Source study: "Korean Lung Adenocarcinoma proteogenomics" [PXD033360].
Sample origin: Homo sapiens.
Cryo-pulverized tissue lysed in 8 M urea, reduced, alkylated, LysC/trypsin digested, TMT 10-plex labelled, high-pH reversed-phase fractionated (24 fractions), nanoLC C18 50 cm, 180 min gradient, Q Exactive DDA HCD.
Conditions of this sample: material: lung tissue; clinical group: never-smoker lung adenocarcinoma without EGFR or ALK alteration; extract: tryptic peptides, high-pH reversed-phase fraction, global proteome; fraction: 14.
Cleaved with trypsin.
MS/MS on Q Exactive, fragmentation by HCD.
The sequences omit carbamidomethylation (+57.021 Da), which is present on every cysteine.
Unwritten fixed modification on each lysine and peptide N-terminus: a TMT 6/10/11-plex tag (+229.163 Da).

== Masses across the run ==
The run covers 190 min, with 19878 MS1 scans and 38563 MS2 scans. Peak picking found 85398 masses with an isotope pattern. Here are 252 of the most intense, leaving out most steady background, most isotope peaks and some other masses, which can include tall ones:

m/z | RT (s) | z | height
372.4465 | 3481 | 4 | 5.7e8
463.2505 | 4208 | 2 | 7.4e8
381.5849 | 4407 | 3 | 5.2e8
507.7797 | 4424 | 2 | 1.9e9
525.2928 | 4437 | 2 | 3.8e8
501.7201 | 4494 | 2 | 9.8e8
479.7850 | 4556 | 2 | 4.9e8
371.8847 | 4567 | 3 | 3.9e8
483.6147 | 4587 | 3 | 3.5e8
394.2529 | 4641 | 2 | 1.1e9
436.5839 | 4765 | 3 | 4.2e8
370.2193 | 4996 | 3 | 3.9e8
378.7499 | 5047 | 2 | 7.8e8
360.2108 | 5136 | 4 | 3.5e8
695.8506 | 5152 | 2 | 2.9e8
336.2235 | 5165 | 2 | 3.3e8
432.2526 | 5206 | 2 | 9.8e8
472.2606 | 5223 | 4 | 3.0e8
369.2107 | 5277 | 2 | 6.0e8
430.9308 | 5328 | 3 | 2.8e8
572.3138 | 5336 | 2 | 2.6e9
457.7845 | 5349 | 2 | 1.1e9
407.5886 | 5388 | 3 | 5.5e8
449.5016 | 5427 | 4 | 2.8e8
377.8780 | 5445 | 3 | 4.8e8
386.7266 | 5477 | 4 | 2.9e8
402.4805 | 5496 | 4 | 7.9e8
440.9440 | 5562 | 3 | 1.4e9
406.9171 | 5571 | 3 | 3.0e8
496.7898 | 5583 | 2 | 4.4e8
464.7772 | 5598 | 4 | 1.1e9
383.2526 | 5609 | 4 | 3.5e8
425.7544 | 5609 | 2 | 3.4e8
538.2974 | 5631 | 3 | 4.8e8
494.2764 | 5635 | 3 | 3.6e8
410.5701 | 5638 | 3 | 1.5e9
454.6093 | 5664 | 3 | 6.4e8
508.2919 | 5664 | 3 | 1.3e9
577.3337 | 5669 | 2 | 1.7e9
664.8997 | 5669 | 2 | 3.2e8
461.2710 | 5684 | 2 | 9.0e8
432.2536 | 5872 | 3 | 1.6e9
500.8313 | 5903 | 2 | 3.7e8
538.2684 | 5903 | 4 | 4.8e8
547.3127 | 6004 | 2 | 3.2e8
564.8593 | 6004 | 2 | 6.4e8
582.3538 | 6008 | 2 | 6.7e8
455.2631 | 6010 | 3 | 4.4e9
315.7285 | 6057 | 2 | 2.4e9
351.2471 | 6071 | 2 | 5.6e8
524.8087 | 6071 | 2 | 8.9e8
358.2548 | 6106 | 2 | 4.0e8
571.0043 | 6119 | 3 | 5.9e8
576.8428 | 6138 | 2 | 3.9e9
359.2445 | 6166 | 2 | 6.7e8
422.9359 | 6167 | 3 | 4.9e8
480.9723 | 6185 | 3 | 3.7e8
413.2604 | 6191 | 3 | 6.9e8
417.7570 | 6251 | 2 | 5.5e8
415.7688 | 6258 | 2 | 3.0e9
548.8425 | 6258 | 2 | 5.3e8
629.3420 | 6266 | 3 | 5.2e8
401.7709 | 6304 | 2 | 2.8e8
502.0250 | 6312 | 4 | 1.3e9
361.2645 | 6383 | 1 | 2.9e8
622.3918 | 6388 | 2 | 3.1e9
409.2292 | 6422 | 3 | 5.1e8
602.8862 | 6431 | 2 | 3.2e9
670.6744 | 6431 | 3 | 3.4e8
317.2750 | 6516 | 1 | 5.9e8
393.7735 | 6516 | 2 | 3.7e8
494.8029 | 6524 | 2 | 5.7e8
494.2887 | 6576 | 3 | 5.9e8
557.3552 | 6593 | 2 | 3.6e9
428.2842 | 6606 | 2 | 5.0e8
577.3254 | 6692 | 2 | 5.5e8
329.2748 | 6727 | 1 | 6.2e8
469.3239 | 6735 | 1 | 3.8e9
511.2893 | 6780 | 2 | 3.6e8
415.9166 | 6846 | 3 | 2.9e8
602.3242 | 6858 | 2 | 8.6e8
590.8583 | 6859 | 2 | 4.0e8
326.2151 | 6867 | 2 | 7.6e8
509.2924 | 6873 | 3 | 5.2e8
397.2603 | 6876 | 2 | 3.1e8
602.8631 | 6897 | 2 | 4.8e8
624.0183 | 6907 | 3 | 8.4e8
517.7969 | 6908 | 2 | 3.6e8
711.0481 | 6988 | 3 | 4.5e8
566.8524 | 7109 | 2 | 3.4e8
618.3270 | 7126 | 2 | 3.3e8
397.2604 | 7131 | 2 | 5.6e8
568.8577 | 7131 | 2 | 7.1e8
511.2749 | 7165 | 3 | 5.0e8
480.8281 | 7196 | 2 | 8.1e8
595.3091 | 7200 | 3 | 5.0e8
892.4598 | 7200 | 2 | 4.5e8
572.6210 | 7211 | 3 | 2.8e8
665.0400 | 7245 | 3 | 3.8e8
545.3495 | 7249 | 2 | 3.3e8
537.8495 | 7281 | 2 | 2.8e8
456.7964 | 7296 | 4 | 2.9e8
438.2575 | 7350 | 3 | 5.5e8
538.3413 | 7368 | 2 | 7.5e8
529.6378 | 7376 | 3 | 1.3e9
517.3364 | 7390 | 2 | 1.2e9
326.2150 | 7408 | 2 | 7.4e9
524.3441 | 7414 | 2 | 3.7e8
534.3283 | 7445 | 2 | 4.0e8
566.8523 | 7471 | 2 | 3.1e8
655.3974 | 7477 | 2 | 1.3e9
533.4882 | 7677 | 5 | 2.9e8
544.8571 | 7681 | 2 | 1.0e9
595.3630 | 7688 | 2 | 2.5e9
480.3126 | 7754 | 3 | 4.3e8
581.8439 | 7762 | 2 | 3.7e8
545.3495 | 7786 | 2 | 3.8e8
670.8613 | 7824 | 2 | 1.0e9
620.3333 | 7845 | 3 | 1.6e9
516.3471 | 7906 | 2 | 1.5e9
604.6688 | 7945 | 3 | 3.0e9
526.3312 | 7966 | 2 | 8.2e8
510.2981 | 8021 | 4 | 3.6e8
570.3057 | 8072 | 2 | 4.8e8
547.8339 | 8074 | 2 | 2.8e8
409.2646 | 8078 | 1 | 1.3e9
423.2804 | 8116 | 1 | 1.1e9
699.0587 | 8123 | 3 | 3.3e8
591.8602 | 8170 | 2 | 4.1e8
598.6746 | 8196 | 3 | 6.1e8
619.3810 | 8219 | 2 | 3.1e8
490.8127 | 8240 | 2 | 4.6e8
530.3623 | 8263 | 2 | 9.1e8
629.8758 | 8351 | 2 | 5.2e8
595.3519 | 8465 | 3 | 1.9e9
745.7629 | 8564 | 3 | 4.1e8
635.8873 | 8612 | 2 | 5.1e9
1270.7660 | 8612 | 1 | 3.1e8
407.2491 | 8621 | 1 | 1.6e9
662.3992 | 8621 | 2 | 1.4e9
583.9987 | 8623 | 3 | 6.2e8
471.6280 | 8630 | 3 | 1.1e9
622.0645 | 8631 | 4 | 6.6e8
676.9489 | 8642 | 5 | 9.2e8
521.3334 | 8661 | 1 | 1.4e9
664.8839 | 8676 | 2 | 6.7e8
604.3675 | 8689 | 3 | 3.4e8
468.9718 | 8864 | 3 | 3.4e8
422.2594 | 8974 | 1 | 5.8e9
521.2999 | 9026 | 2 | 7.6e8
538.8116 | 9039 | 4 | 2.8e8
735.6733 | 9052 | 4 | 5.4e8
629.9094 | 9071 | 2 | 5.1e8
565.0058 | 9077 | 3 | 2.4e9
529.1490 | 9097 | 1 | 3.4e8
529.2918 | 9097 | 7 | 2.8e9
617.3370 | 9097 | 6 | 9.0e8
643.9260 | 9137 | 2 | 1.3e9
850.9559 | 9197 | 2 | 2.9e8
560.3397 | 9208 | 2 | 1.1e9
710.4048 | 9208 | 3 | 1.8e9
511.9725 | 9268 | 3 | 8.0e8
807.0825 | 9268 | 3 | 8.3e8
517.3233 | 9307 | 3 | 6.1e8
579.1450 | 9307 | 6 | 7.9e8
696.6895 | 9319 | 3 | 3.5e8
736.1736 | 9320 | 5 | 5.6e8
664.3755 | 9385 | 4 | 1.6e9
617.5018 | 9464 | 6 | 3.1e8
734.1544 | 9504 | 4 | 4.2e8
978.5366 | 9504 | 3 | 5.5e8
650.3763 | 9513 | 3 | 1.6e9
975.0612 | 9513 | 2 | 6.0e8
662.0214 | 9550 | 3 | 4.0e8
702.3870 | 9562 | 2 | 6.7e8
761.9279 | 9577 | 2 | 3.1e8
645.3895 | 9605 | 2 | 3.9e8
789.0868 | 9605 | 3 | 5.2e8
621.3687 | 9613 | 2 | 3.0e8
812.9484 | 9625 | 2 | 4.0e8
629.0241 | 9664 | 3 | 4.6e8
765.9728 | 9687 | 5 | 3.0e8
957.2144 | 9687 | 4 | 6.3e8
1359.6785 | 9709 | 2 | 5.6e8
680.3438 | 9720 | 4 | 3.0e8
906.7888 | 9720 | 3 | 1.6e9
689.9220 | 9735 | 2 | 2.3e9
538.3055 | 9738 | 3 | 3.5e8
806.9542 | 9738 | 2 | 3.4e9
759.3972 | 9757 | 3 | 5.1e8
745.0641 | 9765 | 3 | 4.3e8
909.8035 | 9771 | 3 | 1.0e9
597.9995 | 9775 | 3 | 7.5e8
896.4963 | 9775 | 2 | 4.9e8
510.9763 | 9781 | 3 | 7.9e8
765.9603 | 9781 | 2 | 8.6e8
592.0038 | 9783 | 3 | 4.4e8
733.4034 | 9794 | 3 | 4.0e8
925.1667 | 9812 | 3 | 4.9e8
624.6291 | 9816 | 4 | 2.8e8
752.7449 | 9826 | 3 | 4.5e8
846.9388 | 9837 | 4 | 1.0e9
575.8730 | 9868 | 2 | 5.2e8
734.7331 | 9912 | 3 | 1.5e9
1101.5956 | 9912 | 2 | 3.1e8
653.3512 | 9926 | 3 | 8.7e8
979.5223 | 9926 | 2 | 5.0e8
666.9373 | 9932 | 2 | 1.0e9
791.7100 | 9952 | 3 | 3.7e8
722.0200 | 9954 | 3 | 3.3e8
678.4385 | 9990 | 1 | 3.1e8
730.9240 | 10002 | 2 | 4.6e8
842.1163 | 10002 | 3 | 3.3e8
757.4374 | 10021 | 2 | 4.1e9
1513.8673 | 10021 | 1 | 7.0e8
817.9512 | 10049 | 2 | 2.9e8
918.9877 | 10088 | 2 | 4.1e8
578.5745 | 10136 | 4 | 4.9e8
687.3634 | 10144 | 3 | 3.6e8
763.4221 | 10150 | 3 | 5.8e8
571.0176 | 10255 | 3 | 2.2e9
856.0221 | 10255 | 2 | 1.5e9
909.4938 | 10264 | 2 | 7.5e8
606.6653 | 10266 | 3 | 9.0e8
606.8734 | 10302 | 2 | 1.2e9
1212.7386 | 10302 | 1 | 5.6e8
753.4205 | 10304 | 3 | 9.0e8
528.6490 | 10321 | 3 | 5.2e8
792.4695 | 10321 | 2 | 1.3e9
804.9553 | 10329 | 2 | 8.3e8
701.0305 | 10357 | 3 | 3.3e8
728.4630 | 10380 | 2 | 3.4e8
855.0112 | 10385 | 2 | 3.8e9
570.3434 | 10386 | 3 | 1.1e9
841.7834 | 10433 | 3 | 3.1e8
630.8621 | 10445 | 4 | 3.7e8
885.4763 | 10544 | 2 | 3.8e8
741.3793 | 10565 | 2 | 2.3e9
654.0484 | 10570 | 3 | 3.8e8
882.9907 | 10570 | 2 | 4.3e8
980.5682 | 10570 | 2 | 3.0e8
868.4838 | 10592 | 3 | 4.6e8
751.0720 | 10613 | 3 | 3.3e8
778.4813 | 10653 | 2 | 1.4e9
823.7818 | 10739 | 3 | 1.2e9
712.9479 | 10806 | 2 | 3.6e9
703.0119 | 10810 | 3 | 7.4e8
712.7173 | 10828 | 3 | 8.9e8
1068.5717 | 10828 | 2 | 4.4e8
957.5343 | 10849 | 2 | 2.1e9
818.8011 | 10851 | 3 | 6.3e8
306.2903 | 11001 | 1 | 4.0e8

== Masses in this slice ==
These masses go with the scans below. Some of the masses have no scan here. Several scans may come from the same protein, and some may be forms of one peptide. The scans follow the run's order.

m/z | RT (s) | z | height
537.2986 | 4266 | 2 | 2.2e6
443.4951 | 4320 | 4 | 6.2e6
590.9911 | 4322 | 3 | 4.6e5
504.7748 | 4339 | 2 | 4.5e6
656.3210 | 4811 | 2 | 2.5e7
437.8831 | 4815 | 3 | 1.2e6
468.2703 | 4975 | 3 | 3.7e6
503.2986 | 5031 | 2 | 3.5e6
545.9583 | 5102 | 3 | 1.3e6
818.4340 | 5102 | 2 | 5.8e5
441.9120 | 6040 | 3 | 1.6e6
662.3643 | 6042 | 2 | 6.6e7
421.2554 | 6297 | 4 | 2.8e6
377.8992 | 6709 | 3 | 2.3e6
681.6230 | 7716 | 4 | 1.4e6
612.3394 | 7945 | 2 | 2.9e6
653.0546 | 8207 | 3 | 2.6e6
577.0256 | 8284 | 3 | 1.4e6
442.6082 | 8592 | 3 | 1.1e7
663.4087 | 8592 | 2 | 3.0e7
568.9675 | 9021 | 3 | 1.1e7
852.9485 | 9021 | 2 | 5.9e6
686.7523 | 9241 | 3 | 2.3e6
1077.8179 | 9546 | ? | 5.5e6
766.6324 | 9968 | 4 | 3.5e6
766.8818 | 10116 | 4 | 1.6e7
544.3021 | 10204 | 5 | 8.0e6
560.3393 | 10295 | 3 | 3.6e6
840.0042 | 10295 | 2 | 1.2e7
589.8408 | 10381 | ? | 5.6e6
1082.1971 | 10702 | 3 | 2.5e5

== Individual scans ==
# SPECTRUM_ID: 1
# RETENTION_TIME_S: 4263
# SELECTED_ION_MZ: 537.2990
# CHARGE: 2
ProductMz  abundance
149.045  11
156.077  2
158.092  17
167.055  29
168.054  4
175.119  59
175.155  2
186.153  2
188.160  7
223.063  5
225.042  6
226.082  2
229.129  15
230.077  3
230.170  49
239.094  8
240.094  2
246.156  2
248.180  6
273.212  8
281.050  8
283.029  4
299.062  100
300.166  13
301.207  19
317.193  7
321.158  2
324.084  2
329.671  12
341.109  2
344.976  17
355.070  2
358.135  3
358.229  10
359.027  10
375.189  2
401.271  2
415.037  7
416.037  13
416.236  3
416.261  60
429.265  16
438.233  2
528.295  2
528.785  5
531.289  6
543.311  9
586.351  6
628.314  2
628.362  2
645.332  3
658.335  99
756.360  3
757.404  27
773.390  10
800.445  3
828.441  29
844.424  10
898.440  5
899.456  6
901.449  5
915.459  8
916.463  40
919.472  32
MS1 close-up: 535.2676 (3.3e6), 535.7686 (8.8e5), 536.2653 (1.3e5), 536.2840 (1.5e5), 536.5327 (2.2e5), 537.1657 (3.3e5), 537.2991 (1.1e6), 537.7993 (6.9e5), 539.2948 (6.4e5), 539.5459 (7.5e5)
Best hit: AQNDVAAR
Estimated confidence: 99%
Labelled peaks: 175.119 is y(1), 246.156 is y(2), 317.193 is y(3), 416.261 is y(4), 531.289 is y(5), 645.332 is y(6), 773.390 is y(7), 301.207 is b(1), 429.265 is b(2), 543.311 is b(3), 658.335 is b(4), 757.404 is b(5), 828.441 is b(6), 158.092 is y(1)-NH3, 229.129 is y(2)-NH3, 300.166 is y(3)-NH3, 756.360 is y(7)-NH3, 273.212 is a(1), 401.271 is a(2), 800.445 is a(6), 528.295 is prec-H2O++, 528.785 is prec-NH3++, 230.077 is ND internal, 358.135 is QND internal, 230.170 is intact tag

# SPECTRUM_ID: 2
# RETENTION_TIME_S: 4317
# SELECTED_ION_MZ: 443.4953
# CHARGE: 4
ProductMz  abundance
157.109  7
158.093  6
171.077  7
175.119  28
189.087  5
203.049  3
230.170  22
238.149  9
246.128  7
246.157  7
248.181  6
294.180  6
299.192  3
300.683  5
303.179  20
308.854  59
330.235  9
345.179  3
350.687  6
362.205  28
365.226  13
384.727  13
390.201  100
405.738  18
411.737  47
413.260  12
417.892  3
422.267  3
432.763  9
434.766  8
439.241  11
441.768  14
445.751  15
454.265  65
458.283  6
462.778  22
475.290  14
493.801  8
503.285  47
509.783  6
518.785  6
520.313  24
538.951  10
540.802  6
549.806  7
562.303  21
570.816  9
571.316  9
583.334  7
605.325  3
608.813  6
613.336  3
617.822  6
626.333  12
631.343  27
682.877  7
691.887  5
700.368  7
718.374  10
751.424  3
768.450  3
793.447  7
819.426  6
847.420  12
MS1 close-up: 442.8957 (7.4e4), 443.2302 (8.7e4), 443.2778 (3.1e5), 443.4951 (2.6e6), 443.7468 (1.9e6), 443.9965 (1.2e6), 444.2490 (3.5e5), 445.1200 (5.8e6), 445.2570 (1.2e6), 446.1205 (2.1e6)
Best hit: CLQSEPARRPTAR
Estimated confidence: 99%
Labelled peaks: 175.119 is y(1), 246.157 is y(2), 300.683 is y(5)++, 462.778 is y(8)++, 308.854 is y(8)+++, 570.816 is y(10)++, 390.201 is b(1), 503.285 is b(2), 631.343 is b(3), 718.374 is b(4), 847.420 is b(5), 157.109 is y(1)-H2O, 158.093 is y(1)-NH3, 583.334 is y(5)-NH3, 405.738 is y(7)-NH3++, 454.265 is y(8)-NH3++, 518.785 is y(9)-NH3++, 562.303 is y(10)-NH3++, 626.333 is y(11)-NH3++, 682.877 is y(12)-NH3++, 613.336 is b(3)-H2O, 700.368 is b(4)-H2O, 362.205 is a(1), 475.290 is a(2), 819.426 is a(5), 439.241 is prec-NH3++++, 230.170 is intact tag, 571.316 is y(10)++ M+1

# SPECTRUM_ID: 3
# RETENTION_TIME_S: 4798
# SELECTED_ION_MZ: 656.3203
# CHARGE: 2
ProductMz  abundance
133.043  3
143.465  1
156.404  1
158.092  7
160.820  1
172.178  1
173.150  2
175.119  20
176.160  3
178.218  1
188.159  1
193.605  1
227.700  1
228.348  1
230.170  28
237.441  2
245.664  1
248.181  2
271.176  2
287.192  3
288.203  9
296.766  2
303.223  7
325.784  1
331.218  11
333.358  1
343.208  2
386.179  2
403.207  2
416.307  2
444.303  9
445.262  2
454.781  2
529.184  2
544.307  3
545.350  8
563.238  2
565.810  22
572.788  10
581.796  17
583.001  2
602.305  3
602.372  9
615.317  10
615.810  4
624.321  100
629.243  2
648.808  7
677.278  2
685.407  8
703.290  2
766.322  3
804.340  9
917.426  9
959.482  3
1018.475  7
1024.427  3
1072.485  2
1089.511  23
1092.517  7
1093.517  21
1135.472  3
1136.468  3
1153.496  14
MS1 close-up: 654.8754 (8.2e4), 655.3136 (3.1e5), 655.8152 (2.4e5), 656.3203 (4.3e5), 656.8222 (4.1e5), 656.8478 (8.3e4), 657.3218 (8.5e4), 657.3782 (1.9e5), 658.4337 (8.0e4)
Best hit: TITGM[Oxidation]CNNR
Estimated confidence: 90%
Labelled peaks: 175.119 is y(1), 403.207 is y(3), 563.238 is y(4), 331.218 is b(1), 444.303 is b(2), 545.350 is b(3), 602.372 is b(4), 158.092 is y(1)-NH3, 386.179 is y(3)-NH3, 703.290 is y(6)-CH4SO, 804.340 is y(7)-CH4SO, 917.426 is y(8)-CH4SO, 685.407 is b(5)-CH4SO, 959.482 is b(7)-CH4SO, 303.223 is a(1), 416.307 is a(2), 624.321 is prec-CH4SO++, 133.043 is C(cam) immonium, 230.170 is intact tag

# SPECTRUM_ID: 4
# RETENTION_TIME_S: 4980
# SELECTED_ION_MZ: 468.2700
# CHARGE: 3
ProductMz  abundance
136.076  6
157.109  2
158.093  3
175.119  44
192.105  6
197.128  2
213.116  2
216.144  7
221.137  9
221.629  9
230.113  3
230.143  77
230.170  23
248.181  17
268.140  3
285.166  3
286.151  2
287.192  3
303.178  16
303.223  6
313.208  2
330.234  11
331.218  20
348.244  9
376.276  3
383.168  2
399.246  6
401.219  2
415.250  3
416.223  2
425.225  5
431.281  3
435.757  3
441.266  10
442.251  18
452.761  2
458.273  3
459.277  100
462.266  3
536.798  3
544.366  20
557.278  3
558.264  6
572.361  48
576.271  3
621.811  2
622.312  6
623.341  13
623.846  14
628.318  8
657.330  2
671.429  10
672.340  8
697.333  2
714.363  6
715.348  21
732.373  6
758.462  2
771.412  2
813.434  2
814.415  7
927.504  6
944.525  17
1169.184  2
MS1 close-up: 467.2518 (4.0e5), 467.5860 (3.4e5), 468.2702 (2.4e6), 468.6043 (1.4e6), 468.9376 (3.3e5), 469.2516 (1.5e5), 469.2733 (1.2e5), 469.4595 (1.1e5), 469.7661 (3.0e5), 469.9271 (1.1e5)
Best hit: TQIVSADQRR
Estimated confidence: 95%
Labelled peaks: 175.119 is y(1), 230.143 is y(3)++, 732.373 is y(6), 416.223 is y(7)++, 536.798 is y(9)++, 331.218 is b(1), 459.277 is b(2), 572.361 is b(3), 671.429 is b(4), 758.462 is b(5), 944.525 is b(7), 157.109 is y(1)-H2O, 158.093 is y(1)-NH3, 313.208 is y(2)-H2O, 221.629 is y(3)-NH3++, 557.278 is y(4)-NH3, 628.318 is y(5)-NH3, 714.363 is y(6)-H2O, 715.348 is y(6)-NH3, 813.434 is y(7)-H2O, 814.415 is y(7)-NH3, 441.266 is b(2)-H2O, 442.251 is b(2)-NH3, 927.504 is b(7)-NH3, 303.223 is a(1), 431.281 is a(2), 544.366 is a(3), 462.266 is prec-H2O+++, 285.166 is QR internal, 230.170 is intact tag

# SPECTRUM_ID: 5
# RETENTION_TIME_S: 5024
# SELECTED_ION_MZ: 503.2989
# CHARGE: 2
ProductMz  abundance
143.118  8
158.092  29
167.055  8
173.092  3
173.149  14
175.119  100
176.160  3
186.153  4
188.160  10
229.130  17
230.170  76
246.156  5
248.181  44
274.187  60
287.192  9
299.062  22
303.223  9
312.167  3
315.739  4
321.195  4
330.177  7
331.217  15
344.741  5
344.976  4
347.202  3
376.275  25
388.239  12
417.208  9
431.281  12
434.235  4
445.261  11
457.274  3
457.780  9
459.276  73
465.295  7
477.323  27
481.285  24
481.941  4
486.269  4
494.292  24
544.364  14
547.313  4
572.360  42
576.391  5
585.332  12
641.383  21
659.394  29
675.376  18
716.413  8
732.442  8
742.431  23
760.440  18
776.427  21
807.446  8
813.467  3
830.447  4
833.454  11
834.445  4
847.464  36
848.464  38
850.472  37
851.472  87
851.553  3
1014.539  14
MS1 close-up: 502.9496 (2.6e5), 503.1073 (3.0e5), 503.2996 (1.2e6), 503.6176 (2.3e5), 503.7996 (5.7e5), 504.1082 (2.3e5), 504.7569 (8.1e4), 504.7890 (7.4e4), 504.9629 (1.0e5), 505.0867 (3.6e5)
Best hit: TGAISTAR
Estimated confidence: 99%
Labelled peaks: 175.119 is y(1), 246.156 is y(2), 347.202 is y(3), 434.235 is y(4), 675.376 is y(7), 331.217 is b(1), 388.239 is b(2), 459.276 is b(3), 572.360 is b(4), 659.394 is b(5), 760.440 is b(6), 158.092 is y(1)-NH3, 229.130 is y(2)-NH3, 330.177 is y(3)-NH3, 417.208 is y(4)-NH3, 641.383 is b(5)-H2O, 742.431 is b(6)-H2O, 813.467 is b(7)-H2O, 303.223 is a(1), 431.281 is a(3), 544.364 is a(4), 732.442 is a(6), 494.292 is prec-H2O++, 173.092 is TA internal, 230.170 is intact tag

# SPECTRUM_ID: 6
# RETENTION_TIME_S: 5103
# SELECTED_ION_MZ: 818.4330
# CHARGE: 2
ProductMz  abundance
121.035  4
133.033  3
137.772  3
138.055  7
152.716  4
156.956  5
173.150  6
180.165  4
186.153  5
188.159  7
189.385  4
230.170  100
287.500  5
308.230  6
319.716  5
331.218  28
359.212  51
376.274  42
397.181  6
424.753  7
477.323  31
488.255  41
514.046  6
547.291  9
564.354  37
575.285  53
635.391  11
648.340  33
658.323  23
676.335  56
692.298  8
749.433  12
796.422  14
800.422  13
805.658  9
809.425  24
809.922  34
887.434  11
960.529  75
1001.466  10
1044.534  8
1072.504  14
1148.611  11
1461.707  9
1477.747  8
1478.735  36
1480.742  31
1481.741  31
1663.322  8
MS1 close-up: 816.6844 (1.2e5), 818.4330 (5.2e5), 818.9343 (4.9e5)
Best hit: EESTPNNASTK
Estimated confidence: 99%
Labelled peaks: 376.274 is y(1), 477.323 is y(2), 564.354 is y(3), 635.391 is y(4), 749.433 is y(5), 960.529 is y(7), 1148.611 is y(9), 359.212 is b(1), 488.255 is b(2), 575.285 is b(3), 676.335 is b(4), 887.434 is b(6), 1001.466 is b(7), 1072.504 is b(8), 658.323 is b(4)-H2O, 331.218 is a(1), 547.291 is a(3), 648.340 is a(4), 809.425 is prec-H2O++, 809.922 is prec-NH3++, 397.181 is PNNA internal, 230.170 is intact tag

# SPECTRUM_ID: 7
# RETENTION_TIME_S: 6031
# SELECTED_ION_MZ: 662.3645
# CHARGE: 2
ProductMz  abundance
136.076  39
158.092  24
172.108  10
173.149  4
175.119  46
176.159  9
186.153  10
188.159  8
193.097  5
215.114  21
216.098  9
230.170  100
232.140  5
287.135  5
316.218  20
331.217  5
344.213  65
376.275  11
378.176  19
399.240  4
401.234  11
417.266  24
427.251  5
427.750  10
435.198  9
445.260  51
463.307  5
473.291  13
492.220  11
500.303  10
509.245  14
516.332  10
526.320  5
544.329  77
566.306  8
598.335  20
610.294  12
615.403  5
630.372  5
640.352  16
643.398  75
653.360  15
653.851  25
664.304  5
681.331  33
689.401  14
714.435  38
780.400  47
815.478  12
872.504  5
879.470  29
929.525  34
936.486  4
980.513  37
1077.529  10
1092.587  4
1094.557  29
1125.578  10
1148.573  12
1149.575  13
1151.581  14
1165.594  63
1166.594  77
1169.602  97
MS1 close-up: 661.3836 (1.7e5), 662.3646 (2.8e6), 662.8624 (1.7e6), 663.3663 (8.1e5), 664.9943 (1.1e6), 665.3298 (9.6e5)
Best hit: NTVVATGGYGR
Estimated confidence: 99%
Labelled peaks: 175.119 is y(1), 232.140 is y(2), 509.245 is y(5), 610.294 is y(6), 681.331 is y(7), 780.400 is y(8), 879.470 is y(9), 980.513 is y(10), 344.213 is b(1), 445.260 is b(2), 544.329 is b(3), 643.398 is b(4), 714.435 is b(5), 815.478 is b(6), 872.504 is b(7), 929.525 is b(8), 1092.587 is b(9), 158.092 is y(1)-NH3, 215.114 is y(2)-NH3, 378.176 is y(3)-NH3, 435.198 is y(4)-NH3, 492.220 is y(5)-NH3, 664.304 is y(7)-NH3, 427.251 is b(2)-H2O, 526.320 is b(3)-H2O, 316.218 is a(1), 417.266 is a(2), 516.332 is a(3), 615.403 is a(4), 653.360 is prec-H2O++, 653.851 is prec-NH3++, 216.098 is TGG internal, 287.135 is ATGG internal, 136.076 is Y immonium, 230.170 is intact tag

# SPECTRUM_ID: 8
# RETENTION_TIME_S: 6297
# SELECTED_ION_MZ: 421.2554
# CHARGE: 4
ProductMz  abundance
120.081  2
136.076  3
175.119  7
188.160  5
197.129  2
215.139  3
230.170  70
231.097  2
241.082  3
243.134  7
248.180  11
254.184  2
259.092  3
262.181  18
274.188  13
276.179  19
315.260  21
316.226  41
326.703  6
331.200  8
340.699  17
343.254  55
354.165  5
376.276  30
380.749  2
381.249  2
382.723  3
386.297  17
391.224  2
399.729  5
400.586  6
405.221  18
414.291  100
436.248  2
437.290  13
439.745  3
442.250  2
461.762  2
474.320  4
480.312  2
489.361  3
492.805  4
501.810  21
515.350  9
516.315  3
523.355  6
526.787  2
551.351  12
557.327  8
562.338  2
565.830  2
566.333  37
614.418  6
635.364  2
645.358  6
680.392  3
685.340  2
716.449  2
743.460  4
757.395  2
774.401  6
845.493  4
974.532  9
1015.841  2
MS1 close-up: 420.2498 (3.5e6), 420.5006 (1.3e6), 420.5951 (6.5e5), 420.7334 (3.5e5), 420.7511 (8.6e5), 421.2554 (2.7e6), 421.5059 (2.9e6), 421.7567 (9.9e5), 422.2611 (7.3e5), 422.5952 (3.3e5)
Best hit: LAHEELEVRK
Estimated confidence: 99%
Labelled peaks: 376.276 is y(1), 316.226 is y(3)++, 380.749 is y(4)++, 437.290 is y(5)++, 501.810 is y(6)++, 566.333 is y(7)++, 343.254 is b(1), 414.291 is b(2), 551.351 is b(3), 276.179 is b(3)++, 680.392 is b(4), 340.699 is b(4)++, 405.221 is b(5)++, 461.762 is b(6)++, 436.248 is b(9)+++, 515.350 is y(2)-NH3, 614.418 is y(3)-NH3, 743.460 is y(4)-NH3, 492.805 is y(6)-H2O++, 557.327 is y(7)-H2O++, 645.358 is b(9)-NH3++, 315.260 is a(1), 386.297 is a(2), 523.355 is a(3), 215.139 is EL-CO internal, 231.097 is EE-CO internal, 241.082 is EE-H2O internal, 243.134 is EL internal, 259.092 is EE internal, 230.170 is intact tag

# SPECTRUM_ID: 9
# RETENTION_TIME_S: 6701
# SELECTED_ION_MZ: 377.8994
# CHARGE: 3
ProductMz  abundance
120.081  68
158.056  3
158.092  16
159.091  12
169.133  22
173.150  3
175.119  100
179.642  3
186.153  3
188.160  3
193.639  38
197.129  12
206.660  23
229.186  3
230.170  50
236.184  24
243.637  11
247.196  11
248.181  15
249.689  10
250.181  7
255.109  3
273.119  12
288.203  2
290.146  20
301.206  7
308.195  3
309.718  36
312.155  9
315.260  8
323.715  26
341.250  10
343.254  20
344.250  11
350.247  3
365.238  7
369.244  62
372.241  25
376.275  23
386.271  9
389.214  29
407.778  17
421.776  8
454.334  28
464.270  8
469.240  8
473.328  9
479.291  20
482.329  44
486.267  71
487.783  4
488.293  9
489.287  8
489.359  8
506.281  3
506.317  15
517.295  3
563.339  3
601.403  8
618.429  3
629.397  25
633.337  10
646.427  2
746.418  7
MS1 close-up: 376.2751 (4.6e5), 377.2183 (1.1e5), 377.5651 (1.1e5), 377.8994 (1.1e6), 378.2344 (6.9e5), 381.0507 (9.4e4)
Best hit: RLFPVDR
Estimated confidence: 99%
Labelled peaks: 175.119 is y(1), 290.146 is y(2), 389.214 is y(3), 486.267 is y(4), 243.637 is y(4)++, 633.337 is y(5), 746.418 is y(6), 386.271 is b(1), 193.639 is b(1)++, 250.181 is b(2)++, 646.427 is b(3), 323.715 is b(3)++, 372.241 is b(4)++, 421.776 is b(5)++, 479.291 is b(6)++, 158.092 is y(1)-NH3, 273.119 is y(2)-NH3, 469.240 is y(4)-NH3, 482.329 is b(2)-NH3, 629.397 is b(3)-NH3, 618.429 is a(3), 169.133 is PV-CO internal, 197.129 is PV internal, 312.155 is PVD internal, 120.081 is F immonium, 230.170 is intact tag

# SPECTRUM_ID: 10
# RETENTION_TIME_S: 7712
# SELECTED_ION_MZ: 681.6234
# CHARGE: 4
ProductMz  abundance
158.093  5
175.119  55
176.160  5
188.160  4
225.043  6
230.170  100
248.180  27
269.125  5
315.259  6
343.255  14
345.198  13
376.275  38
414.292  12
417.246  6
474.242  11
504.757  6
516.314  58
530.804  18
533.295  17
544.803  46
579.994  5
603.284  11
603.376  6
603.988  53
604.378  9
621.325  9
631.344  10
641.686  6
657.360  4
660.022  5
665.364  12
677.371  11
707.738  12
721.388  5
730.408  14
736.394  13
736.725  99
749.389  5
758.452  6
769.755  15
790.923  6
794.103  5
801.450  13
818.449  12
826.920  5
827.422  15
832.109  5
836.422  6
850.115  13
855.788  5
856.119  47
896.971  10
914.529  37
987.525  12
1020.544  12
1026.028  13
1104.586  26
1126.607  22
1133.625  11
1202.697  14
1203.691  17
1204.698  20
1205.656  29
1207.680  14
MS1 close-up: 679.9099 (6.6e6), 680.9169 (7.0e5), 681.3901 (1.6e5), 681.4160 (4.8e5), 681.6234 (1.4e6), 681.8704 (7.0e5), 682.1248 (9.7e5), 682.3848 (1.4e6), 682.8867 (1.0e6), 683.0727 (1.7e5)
Best hit: DEEQKPQQRPDLAVDVLER
Estimated confidence: 99%
Labelled peaks: 175.119 is y(1), 417.246 is y(3), 516.314 is y(4), 631.344 is y(5), 730.408 is y(6), 801.450 is y(7), 914.529 is y(8), 1126.607 is y(10), 818.449 is y(14)++, 707.738 is y(16)+++, 345.198 is b(1), 474.242 is b(2), 603.284 is b(3), 544.803 is b(5)++, 657.360 is b(7)++, 721.388 is b(8)++, 533.295 is b(9)+++, 603.988 is b(11)+++, 641.686 is b(12)+++, 665.364 is b(13)+++, 1104.586 is b(15)++, 736.725 is b(15)+++, 769.755 is b(16)+++, 158.093 is y(1)-NH3, 790.923 is b(9)-NH3++, 896.971 is b(11)-NH3++, 677.371 is prec-NH3++++, 230.170 is intact tag

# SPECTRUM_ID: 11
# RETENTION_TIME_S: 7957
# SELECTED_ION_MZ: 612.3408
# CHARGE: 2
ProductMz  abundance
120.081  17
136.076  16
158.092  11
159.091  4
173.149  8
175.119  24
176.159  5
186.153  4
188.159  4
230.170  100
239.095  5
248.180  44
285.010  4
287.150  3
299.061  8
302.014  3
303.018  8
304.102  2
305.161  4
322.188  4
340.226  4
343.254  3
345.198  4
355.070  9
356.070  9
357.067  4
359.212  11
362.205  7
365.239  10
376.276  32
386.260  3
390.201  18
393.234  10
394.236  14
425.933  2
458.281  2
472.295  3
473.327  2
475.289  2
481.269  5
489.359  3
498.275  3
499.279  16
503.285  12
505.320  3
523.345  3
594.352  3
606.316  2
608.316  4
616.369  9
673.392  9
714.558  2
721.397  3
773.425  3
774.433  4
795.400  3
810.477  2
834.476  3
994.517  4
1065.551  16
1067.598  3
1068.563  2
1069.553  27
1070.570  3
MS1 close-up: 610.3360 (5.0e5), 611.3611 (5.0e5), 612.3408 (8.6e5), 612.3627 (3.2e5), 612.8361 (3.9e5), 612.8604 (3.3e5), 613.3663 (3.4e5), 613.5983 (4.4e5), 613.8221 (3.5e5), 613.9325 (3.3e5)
Best hit: CIIGTQFR
Estimated confidence: 99%
Labelled peaks: 175.119 is y(1), 322.188 is y(2), 608.316 is y(5), 721.397 is y(6), 834.476 is y(7), 390.201 is b(1), 503.285 is b(2), 616.369 is b(3), 673.392 is b(4), 774.433 is b(5), 158.092 is y(1)-NH3, 305.161 is y(2)-NH3, 362.205 is a(1), 475.289 is a(2), 120.081 is F immonium, 230.170 is intact tag

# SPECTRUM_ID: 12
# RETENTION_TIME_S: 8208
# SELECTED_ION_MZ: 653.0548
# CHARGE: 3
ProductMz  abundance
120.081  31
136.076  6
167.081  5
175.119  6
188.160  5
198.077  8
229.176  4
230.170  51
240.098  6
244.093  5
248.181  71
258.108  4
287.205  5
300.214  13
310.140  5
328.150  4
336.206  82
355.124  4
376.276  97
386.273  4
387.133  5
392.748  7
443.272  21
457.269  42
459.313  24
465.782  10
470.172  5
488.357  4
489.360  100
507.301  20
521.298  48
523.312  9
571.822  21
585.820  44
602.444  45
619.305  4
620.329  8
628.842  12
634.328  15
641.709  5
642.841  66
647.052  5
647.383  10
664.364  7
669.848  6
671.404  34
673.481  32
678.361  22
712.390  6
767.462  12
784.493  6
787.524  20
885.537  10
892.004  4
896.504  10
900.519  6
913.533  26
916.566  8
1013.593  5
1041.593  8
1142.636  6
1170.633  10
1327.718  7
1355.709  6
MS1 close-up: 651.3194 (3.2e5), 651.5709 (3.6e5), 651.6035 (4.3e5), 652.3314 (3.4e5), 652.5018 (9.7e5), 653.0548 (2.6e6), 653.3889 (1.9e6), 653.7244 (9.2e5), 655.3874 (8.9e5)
Best hit: RVADLEQENALLK
Estimated confidence: 99%
Labelled peaks: 376.276 is y(1), 489.360 is y(2), 602.444 is y(3), 673.481 is y(4), 787.524 is y(5), 916.566 is y(6), 386.273 is b(1), 671.404 is b(4), 336.206 is b(4)++, 784.493 is b(5), 392.748 is b(5)++, 913.533 is b(6), 457.269 is b(6)++, 1041.593 is b(7), 521.298 is b(7)++, 1170.633 is b(8), 585.820 is b(8)++, 642.841 is b(9)++, 1355.709 is b(10), 678.361 is b(10)++, 767.462 is b(5)-NH3, 896.504 is b(6)-NH3, 634.328 is b(9)-NH3++, 669.848 is b(10)-NH3++, 885.537 is a(6), 1013.593 is a(7), 1142.636 is a(8), 1327.718 is a(10), 647.052 is prec-H2O+++, 647.383 is prec-NH3+++, 240.098 is EQ-H2O internal, 244.093 is EN internal, 258.108 is EQ internal, 230.170 is intact tag

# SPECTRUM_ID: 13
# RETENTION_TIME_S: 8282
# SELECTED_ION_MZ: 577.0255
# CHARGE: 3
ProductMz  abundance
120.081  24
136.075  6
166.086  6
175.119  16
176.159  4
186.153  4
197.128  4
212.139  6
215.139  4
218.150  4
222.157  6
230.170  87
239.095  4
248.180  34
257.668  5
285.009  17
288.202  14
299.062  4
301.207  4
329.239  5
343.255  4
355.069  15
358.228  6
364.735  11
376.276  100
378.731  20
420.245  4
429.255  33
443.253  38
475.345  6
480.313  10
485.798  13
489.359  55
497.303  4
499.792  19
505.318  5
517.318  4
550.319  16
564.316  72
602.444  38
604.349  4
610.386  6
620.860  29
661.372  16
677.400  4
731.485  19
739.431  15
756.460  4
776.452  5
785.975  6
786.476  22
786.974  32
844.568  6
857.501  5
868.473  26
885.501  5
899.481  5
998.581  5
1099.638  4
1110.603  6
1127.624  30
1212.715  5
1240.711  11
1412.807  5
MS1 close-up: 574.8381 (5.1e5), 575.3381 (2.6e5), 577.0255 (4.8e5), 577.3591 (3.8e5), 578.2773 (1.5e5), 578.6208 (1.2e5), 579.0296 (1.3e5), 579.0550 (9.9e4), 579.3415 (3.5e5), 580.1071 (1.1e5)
Best hit: QRLEEIEIIK
Estimated confidence: 99%
Labelled peaks: 376.276 is y(1), 489.359 is y(2), 602.444 is y(3), 731.485 is y(4), 844.568 is y(5), 358.228 is b(1), 257.668 is b(2)++, 756.460 is b(4), 378.731 is b(4)++, 885.501 is b(5), 443.253 is b(5)++, 998.581 is b(6), 499.792 is b(6)++, 1127.624 is b(7), 564.316 is b(7)++, 1240.711 is b(8), 620.860 is b(8)++, 677.400 is b(9)++, 497.303 is b(2)-NH3, 610.386 is b(3)-NH3, 739.431 is b(4)-NH3, 868.473 is b(5)-NH3, 1110.603 is b(7)-NH3, 857.501 is a(5), 1099.638 is a(7), 1212.715 is a(8), 230.170 is intact tag

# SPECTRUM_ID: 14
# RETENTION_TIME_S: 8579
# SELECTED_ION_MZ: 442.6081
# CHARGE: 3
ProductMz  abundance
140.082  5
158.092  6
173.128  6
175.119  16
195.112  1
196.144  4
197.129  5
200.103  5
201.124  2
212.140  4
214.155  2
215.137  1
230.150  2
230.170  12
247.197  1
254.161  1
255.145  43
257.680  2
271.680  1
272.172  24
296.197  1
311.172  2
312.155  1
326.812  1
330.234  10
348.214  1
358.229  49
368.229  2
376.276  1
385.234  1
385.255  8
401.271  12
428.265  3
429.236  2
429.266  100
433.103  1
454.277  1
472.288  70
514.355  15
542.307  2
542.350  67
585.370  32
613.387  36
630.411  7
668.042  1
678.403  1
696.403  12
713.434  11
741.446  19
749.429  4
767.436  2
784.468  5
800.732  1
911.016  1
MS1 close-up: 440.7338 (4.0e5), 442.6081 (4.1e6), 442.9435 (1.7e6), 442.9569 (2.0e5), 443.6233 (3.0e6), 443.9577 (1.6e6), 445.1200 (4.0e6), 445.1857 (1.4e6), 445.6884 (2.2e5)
Best hit: QALAQISLPR
Estimated confidence: 99%
Labelled peaks: 175.119 is y(1), 272.172 is y(2), 385.255 is y(3), 472.288 is y(4), 585.370 is y(5), 713.434 is y(6), 784.468 is y(7), 358.229 is b(1), 429.266 is b(2), 542.350 is b(3), 613.387 is b(4), 741.446 is b(5), 158.092 is y(1)-NH3, 254.161 is y(2)-H2O, 255.145 is y(2)-NH3, 368.229 is y(3)-NH3, 454.277 is y(4)-H2O, 696.403 is y(6)-NH3, 348.214 is y(6)-H2O++, 767.436 is y(7)-NH3, 330.234 is a(1), 401.271 is a(2), 514.355 is a(3), 173.128 is IS-CO internal, 200.103 is AQ internal, 201.124 is IS internal, 230.170 is intact tag

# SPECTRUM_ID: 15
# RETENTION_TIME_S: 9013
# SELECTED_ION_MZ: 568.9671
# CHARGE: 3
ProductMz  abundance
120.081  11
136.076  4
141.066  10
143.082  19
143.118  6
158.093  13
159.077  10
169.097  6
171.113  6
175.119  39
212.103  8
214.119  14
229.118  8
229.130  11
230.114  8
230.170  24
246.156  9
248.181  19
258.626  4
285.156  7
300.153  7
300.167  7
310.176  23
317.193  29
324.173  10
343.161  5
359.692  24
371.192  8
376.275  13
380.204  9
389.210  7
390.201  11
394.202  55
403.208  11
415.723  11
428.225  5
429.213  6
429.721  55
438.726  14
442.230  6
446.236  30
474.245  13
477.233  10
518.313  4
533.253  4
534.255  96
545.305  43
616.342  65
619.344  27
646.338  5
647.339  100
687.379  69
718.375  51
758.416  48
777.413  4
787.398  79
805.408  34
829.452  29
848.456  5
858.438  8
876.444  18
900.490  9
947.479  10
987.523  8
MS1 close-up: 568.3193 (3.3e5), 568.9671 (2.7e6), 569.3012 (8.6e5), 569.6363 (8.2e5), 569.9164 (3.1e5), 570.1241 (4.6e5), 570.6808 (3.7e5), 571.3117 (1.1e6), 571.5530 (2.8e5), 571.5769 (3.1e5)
Best hit: CSGIASAAAAAVEAAR
Estimated confidence: 99%
Labelled peaks: 175.119 is y(1), 246.156 is y(2), 317.193 is y(3), 446.236 is y(4), 545.305 is y(5), 616.342 is y(6), 687.379 is y(7), 758.416 is y(8), 829.452 is y(9), 900.490 is y(10), 987.523 is y(11), 390.201 is b(1), 477.233 is b(2), 534.255 is b(3), 647.339 is b(4), 718.375 is b(5), 805.408 is b(6), 876.444 is b(7), 947.479 is b(8), 158.093 is y(1)-NH3, 229.130 is y(2)-NH3, 300.167 is y(3)-NH3, 428.225 is y(4)-H2O, 429.213 is y(4)-NH3, 787.398 is b(6)-H2O, 858.438 is b(7)-H2O, 619.344 is a(4), 777.413 is a(6), 848.456 is a(7), 141.066 is AS-H2O internal, 143.082 is AA internal, 143.118 is GI-CO internal, 159.077 is AS internal, 171.113 is GI internal, 212.103 is ASA-H2O internal, 214.119 is AAA internal, 229.118 is VE internal, 230.114 is ASA internal, 285.156 is AAAA internal, 371.192 is AAVE internal, 230.170 is intact tag

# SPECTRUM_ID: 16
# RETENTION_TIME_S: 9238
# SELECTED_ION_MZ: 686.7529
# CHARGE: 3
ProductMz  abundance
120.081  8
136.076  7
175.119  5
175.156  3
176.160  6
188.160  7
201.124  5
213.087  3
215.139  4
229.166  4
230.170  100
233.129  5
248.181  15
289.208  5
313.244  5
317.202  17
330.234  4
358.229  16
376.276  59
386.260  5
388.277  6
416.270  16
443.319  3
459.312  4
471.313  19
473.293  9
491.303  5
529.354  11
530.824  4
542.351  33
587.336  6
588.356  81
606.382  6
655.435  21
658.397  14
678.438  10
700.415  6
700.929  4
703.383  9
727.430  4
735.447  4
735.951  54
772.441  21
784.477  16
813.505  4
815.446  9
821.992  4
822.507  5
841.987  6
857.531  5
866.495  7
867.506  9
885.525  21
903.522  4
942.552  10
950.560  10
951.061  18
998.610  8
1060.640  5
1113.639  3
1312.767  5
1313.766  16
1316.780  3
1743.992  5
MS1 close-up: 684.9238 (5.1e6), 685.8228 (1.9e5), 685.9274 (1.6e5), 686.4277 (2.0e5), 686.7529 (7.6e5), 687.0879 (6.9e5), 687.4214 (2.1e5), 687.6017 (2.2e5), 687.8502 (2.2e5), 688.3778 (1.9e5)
Best hit: SVLENLIKDPDK
Estimated confidence: 99%
Labelled peaks: 376.276 is y(1), 491.303 is y(2), 588.356 is y(3), 703.383 is y(4), 1060.640 is y(5), 530.824 is y(5)++, 700.929 is y(8)++, 821.992 is y(10)++, 317.202 is b(1), 416.270 is b(2), 529.354 is b(3), 658.397 is b(4), 772.441 is b(5), 885.525 is b(6), 998.610 is b(7), 678.438 is b(8)++, 735.951 is b(9)++, 784.477 is b(10)++, 841.987 is b(11)++, 473.293 is y(2)-H2O, 867.506 is b(6)-H2O, 727.430 is b(9)-NH3++, 289.208 is a(1), 388.277 is a(2), 857.531 is a(6), 213.087 is DP internal, 230.170 is intact tag

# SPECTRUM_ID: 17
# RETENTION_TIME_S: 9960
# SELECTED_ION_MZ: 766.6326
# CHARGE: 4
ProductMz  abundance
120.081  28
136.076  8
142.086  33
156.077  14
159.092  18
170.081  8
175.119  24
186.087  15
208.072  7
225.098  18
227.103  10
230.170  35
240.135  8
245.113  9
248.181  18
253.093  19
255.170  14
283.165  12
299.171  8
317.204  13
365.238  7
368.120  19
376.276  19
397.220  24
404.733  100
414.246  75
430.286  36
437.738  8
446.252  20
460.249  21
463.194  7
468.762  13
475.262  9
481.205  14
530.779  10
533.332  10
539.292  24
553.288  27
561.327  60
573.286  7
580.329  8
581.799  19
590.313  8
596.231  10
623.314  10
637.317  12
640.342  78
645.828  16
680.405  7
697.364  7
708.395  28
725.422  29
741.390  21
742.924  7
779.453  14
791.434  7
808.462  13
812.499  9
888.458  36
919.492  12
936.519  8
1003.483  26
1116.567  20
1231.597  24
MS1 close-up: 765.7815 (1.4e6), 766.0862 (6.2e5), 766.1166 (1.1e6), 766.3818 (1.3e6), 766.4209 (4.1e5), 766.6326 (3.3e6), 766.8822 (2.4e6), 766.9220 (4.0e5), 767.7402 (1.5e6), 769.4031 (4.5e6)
Best hit: SLMFM[Oxidation]QWGQLLDHDLDFTPEPAAR
Estimated confidence: 90%
Labelled peaks: 175.119 is y(1), 414.246 is y(4), 640.342 is y(6), 741.390 is y(7), 888.458 is y(8), 1003.483 is y(9), 1116.567 is y(10), 1231.597 is y(11), 317.204 is b(1), 430.286 is b(2), 561.327 is b(3), 708.395 is b(4), 397.220 is y(4)-NH3, 623.314 is y(6)-NH3, 791.434 is b(5)-CH4SO, 919.492 is b(6)-CH4SO, 533.332 is a(3), 680.405 is a(4), 186.087 is GQ internal, 225.098 is DH-CO internal, 227.103 is PE internal, 240.135 is PAA internal, 253.093 is DH internal, 299.171 is GQL internal, 368.120 is DHD internal, 481.205 is LDHD internal, 120.081 is F immonium, 159.092 is W immonium, 230.170 is intact tag

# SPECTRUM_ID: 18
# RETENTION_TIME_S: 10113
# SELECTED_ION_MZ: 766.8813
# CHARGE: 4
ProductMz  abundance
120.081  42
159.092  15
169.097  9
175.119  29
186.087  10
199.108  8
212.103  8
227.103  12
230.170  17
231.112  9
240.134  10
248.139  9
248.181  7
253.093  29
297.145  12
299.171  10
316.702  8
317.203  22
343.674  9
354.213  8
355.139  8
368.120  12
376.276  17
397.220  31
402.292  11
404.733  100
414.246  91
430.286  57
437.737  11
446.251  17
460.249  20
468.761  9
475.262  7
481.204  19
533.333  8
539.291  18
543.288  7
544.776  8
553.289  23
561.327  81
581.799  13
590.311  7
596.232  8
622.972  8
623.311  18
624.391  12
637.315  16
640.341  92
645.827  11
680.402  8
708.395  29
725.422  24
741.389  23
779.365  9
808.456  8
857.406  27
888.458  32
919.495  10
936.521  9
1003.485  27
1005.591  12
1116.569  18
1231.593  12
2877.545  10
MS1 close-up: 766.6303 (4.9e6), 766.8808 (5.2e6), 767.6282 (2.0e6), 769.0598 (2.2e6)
Best hit: SLMFM[Oxidation]QWGQLLDHDLDFTPEPAAR with an M+1 precursor
Estimated confidence: 90%
Runners-up: SLMFMQW[Oxidation]GQLLDHDLDFTPEPAAR with an M+1 precursor, 5%
The site of the modification is ambiguous.
Labelled peaks (best match): 175.119 is y(1), 414.246 is y(4), 543.288 is y(5), 640.341 is y(6), 741.389 is y(7), 888.458 is y(8), 1003.485 is y(9), 1116.569 is y(10), 1231.593 is y(11), 317.203 is b(1), 430.286 is b(2), 561.327 is b(3), 708.395 is b(4), 397.220 is y(4)-NH3, 623.311 is y(6)-NH3, 919.495 is b(6)-CH4SO, 402.292 is a(2), 533.333 is a(3), 680.402 is a(4), 169.097 is PA internal, 186.087 is GQ internal, 199.108 is TP internal, 227.103 is PE internal, 240.134 is PAA internal, 253.093 is DH internal, 299.171 is GQL internal, 368.120 is DHD internal, 481.204 is LDHD internal, 120.081 is F immonium, 159.092 is W immonium, 230.170 is intact tag

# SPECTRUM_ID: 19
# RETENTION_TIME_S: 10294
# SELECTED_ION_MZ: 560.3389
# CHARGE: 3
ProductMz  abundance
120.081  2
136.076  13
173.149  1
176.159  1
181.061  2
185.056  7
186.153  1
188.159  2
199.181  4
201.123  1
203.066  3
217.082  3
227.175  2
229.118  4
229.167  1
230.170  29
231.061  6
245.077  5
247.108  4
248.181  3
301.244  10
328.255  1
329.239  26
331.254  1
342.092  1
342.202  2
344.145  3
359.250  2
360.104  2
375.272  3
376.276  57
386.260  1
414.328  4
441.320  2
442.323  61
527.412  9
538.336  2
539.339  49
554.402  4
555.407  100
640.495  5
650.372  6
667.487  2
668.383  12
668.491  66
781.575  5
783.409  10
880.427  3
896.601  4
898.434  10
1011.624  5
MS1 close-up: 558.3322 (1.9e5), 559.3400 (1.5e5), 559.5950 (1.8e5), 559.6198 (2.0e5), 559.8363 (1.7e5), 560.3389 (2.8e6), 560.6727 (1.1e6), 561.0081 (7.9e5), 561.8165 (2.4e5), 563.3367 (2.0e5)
Best hit: VLLLIDDEYK
Estimated confidence: 99%
Labelled peaks: 376.276 is y(1), 539.339 is y(2), 668.383 is y(3), 783.409 is y(4), 898.434 is y(5), 329.239 is b(1), 442.323 is b(2), 555.407 is b(3), 668.491 is b(4), 781.575 is b(5), 896.601 is b(6), 1011.624 is b(7), 359.250 is y(1)-NH3, 650.372 is y(3)-H2O, 880.427 is y(5)-H2O, 301.244 is a(1), 414.328 is a(2), 527.412 is a(3), 640.495 is a(4), 199.181 is LL-CO internal, 201.123 is ID-CO internal, 203.066 is DD-CO internal, 217.082 is DE-CO internal, 227.175 is LL internal, 229.118 is ID internal, 231.061 is DD internal, 245.077 is DE internal, 342.092 is DDE-H2O internal, 342.202 is LID internal, 344.145 is IDD internal, 360.104 is DDE internal, 136.076 is Y immonium, 230.170 is intact tag

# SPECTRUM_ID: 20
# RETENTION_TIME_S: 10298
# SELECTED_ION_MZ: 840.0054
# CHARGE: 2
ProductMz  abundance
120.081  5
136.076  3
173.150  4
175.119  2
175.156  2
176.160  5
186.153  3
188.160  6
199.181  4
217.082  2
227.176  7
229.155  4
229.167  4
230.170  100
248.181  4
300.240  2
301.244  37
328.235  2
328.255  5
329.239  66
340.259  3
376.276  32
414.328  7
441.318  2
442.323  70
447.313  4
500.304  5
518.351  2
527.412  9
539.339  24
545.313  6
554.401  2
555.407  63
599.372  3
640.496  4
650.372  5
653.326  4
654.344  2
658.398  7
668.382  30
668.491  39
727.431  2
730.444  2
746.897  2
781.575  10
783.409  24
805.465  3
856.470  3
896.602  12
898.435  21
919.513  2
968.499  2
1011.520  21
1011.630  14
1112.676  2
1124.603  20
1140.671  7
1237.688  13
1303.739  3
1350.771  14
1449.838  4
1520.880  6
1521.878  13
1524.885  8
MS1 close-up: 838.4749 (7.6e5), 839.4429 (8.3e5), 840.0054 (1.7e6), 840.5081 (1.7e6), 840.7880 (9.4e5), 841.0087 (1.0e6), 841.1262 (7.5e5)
Same neutral mass as scan 19, in a different charge state and at about the same time. Recurring here: scan 19's b(5), b(6), b(7), y(1), y(2), y(3), y(4) and y(5).
Best hit: VLLLIDDEYK
Estimated confidence: 99%
Labelled peaks: 376.276 is y(1), 539.339 is y(2), 668.382 is y(3), 783.409 is y(4), 898.435 is y(5), 1011.520 is y(6), 1124.603 is y(7), 1237.688 is y(8), 1350.771 is y(9), 329.239 is b(1), 442.323 is b(2), 555.407 is b(3), 668.491 is b(4), 781.575 is b(5), 896.602 is b(6), 1011.630 is b(7), 1140.671 is b(8), 1303.739 is b(9), 650.372 is y(3)-H2O, 301.244 is a(1), 414.328 is a(2), 527.412 is a(3), 640.496 is a(4), 1112.676 is a(8), 199.181 is LL-CO internal, 227.176 is LL internal, 340.259 is LLL internal, 136.076 is Y immonium, 230.170 is intact tag

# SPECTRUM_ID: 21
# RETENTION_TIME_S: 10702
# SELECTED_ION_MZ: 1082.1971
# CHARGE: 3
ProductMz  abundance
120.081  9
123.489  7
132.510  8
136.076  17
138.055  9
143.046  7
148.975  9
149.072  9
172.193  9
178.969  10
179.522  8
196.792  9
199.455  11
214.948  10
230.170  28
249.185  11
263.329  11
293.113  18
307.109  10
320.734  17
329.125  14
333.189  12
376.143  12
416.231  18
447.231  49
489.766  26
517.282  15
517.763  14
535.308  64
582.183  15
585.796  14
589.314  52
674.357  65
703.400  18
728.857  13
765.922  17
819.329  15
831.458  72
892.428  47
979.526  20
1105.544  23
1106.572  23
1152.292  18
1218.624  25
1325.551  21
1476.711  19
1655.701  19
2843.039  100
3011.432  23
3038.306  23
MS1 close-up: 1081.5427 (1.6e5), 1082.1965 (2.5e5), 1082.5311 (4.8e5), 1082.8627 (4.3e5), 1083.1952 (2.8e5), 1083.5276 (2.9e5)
Best hit: GFTPAQFQAALDEYEELNVW[Dioxidation]QVNASR
Estimated confidence: 40%
Runners-up: anything else, 60%
Labelled peaks: 333.189 is y(3), 447.231 is y(4), 674.357 is y(6), 892.428 is y(7), 1105.544 is y(9), 1218.624 is y(10), 1476.711 is y(12), 535.308 is b(3), 703.400 is b(5), 831.458 is b(6), 293.113 is EY internal, 120.081 is F immonium, 136.076 is Y immonium, 230.170 is intact tag

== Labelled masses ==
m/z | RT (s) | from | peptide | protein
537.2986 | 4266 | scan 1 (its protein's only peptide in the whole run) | AQNDVAAR | RBCK1 (rests on one peptide)
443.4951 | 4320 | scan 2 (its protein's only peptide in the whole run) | CLQSEPARRPTAR | NRBP1 (rests on one peptide)
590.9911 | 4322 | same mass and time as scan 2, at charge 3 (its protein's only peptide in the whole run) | CLQSEPARRPTAR | NRBP1 (rests on one peptide)
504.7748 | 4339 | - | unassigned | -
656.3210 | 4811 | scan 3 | TITGM[Oxidation]CNNR | MPO
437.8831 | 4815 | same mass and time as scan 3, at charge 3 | TITGM[Oxidation]CNNR | MPO
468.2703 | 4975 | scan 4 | TQIVSADQRR | MYO5B
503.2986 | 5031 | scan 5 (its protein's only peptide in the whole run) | TGAISTAR | SUOX (rests on one peptide)
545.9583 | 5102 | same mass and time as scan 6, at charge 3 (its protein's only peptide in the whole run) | EESTPNNASTK | UBR2 (rests on one peptide)
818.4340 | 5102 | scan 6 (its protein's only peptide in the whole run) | EESTPNNASTK | UBR2 (rests on one peptide)
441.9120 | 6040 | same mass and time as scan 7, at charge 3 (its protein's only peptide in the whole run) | NTVVATGGYGR | SDHA (rests on one peptide)
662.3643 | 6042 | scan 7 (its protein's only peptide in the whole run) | NTVVATGGYGR | SDHA (rests on one peptide)
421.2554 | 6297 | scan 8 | LAHEELEVRK | MYO5B
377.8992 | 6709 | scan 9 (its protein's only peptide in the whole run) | RLFPVDR | ALG6 (rests on one peptide)
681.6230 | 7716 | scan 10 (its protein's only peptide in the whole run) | DEEQKPQQRPDLAVDVLER | LAIR1 (rests on one peptide)
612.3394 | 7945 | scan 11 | CIIGTQFR | MPO
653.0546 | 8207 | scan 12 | RVADLEQENALLK | MYO5B
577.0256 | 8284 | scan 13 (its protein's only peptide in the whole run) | QRLEEIEIIK | ZNFX1 (rests on one peptide)
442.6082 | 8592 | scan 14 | QALAQISLPR | MPO
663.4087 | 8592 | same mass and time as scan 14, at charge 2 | QALAQISLPR | MPO
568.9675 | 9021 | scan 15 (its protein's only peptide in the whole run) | CSGIASAAAAAVEAAR | QPRT (rests on one peptide)
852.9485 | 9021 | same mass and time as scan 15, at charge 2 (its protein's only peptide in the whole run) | CSGIASAAAAAVEAAR | QPRT (rests on one peptide)
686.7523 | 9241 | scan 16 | SVLENLIKDPDK | MYO5B
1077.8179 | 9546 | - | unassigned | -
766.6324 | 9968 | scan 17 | SLMFM[Oxidation]QWGQLLDHDLDFTPEPAAR | MPO
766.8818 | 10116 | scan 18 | SLMFM[Oxidation]QWGQLLDHDLDFTPEPAAR with an M+1 precursor (site uncertain) | MPO
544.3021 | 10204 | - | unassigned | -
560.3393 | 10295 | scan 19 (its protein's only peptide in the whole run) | VLLLIDDEYK | EMC1 (rests on one peptide)
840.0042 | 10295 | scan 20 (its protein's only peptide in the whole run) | VLLLIDDEYK | EMC1 (rests on one peptide)
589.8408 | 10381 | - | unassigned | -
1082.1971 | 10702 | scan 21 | GFTPAQFQAALDEYEELNVW[Dioxidation]QVNASR (only a guess) | MCM7, if the peptide is right

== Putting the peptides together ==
- Scans 3, 11, 14, 17 and 18: 4 peptides of Myeloperoxidase (MPO, P05164). These scans cover residues 175-183, 249-272, 663-670 and 692-701 of its 745 residues.
- Scans 4, 8, 12 and 16: 4 peptides of Unconventional myosin-Vb (MYO5B, Q9ULV0). These scans cover residues 727-738, 1016-1028, 1249-1258 and 1266-1275 of its 1848 residues.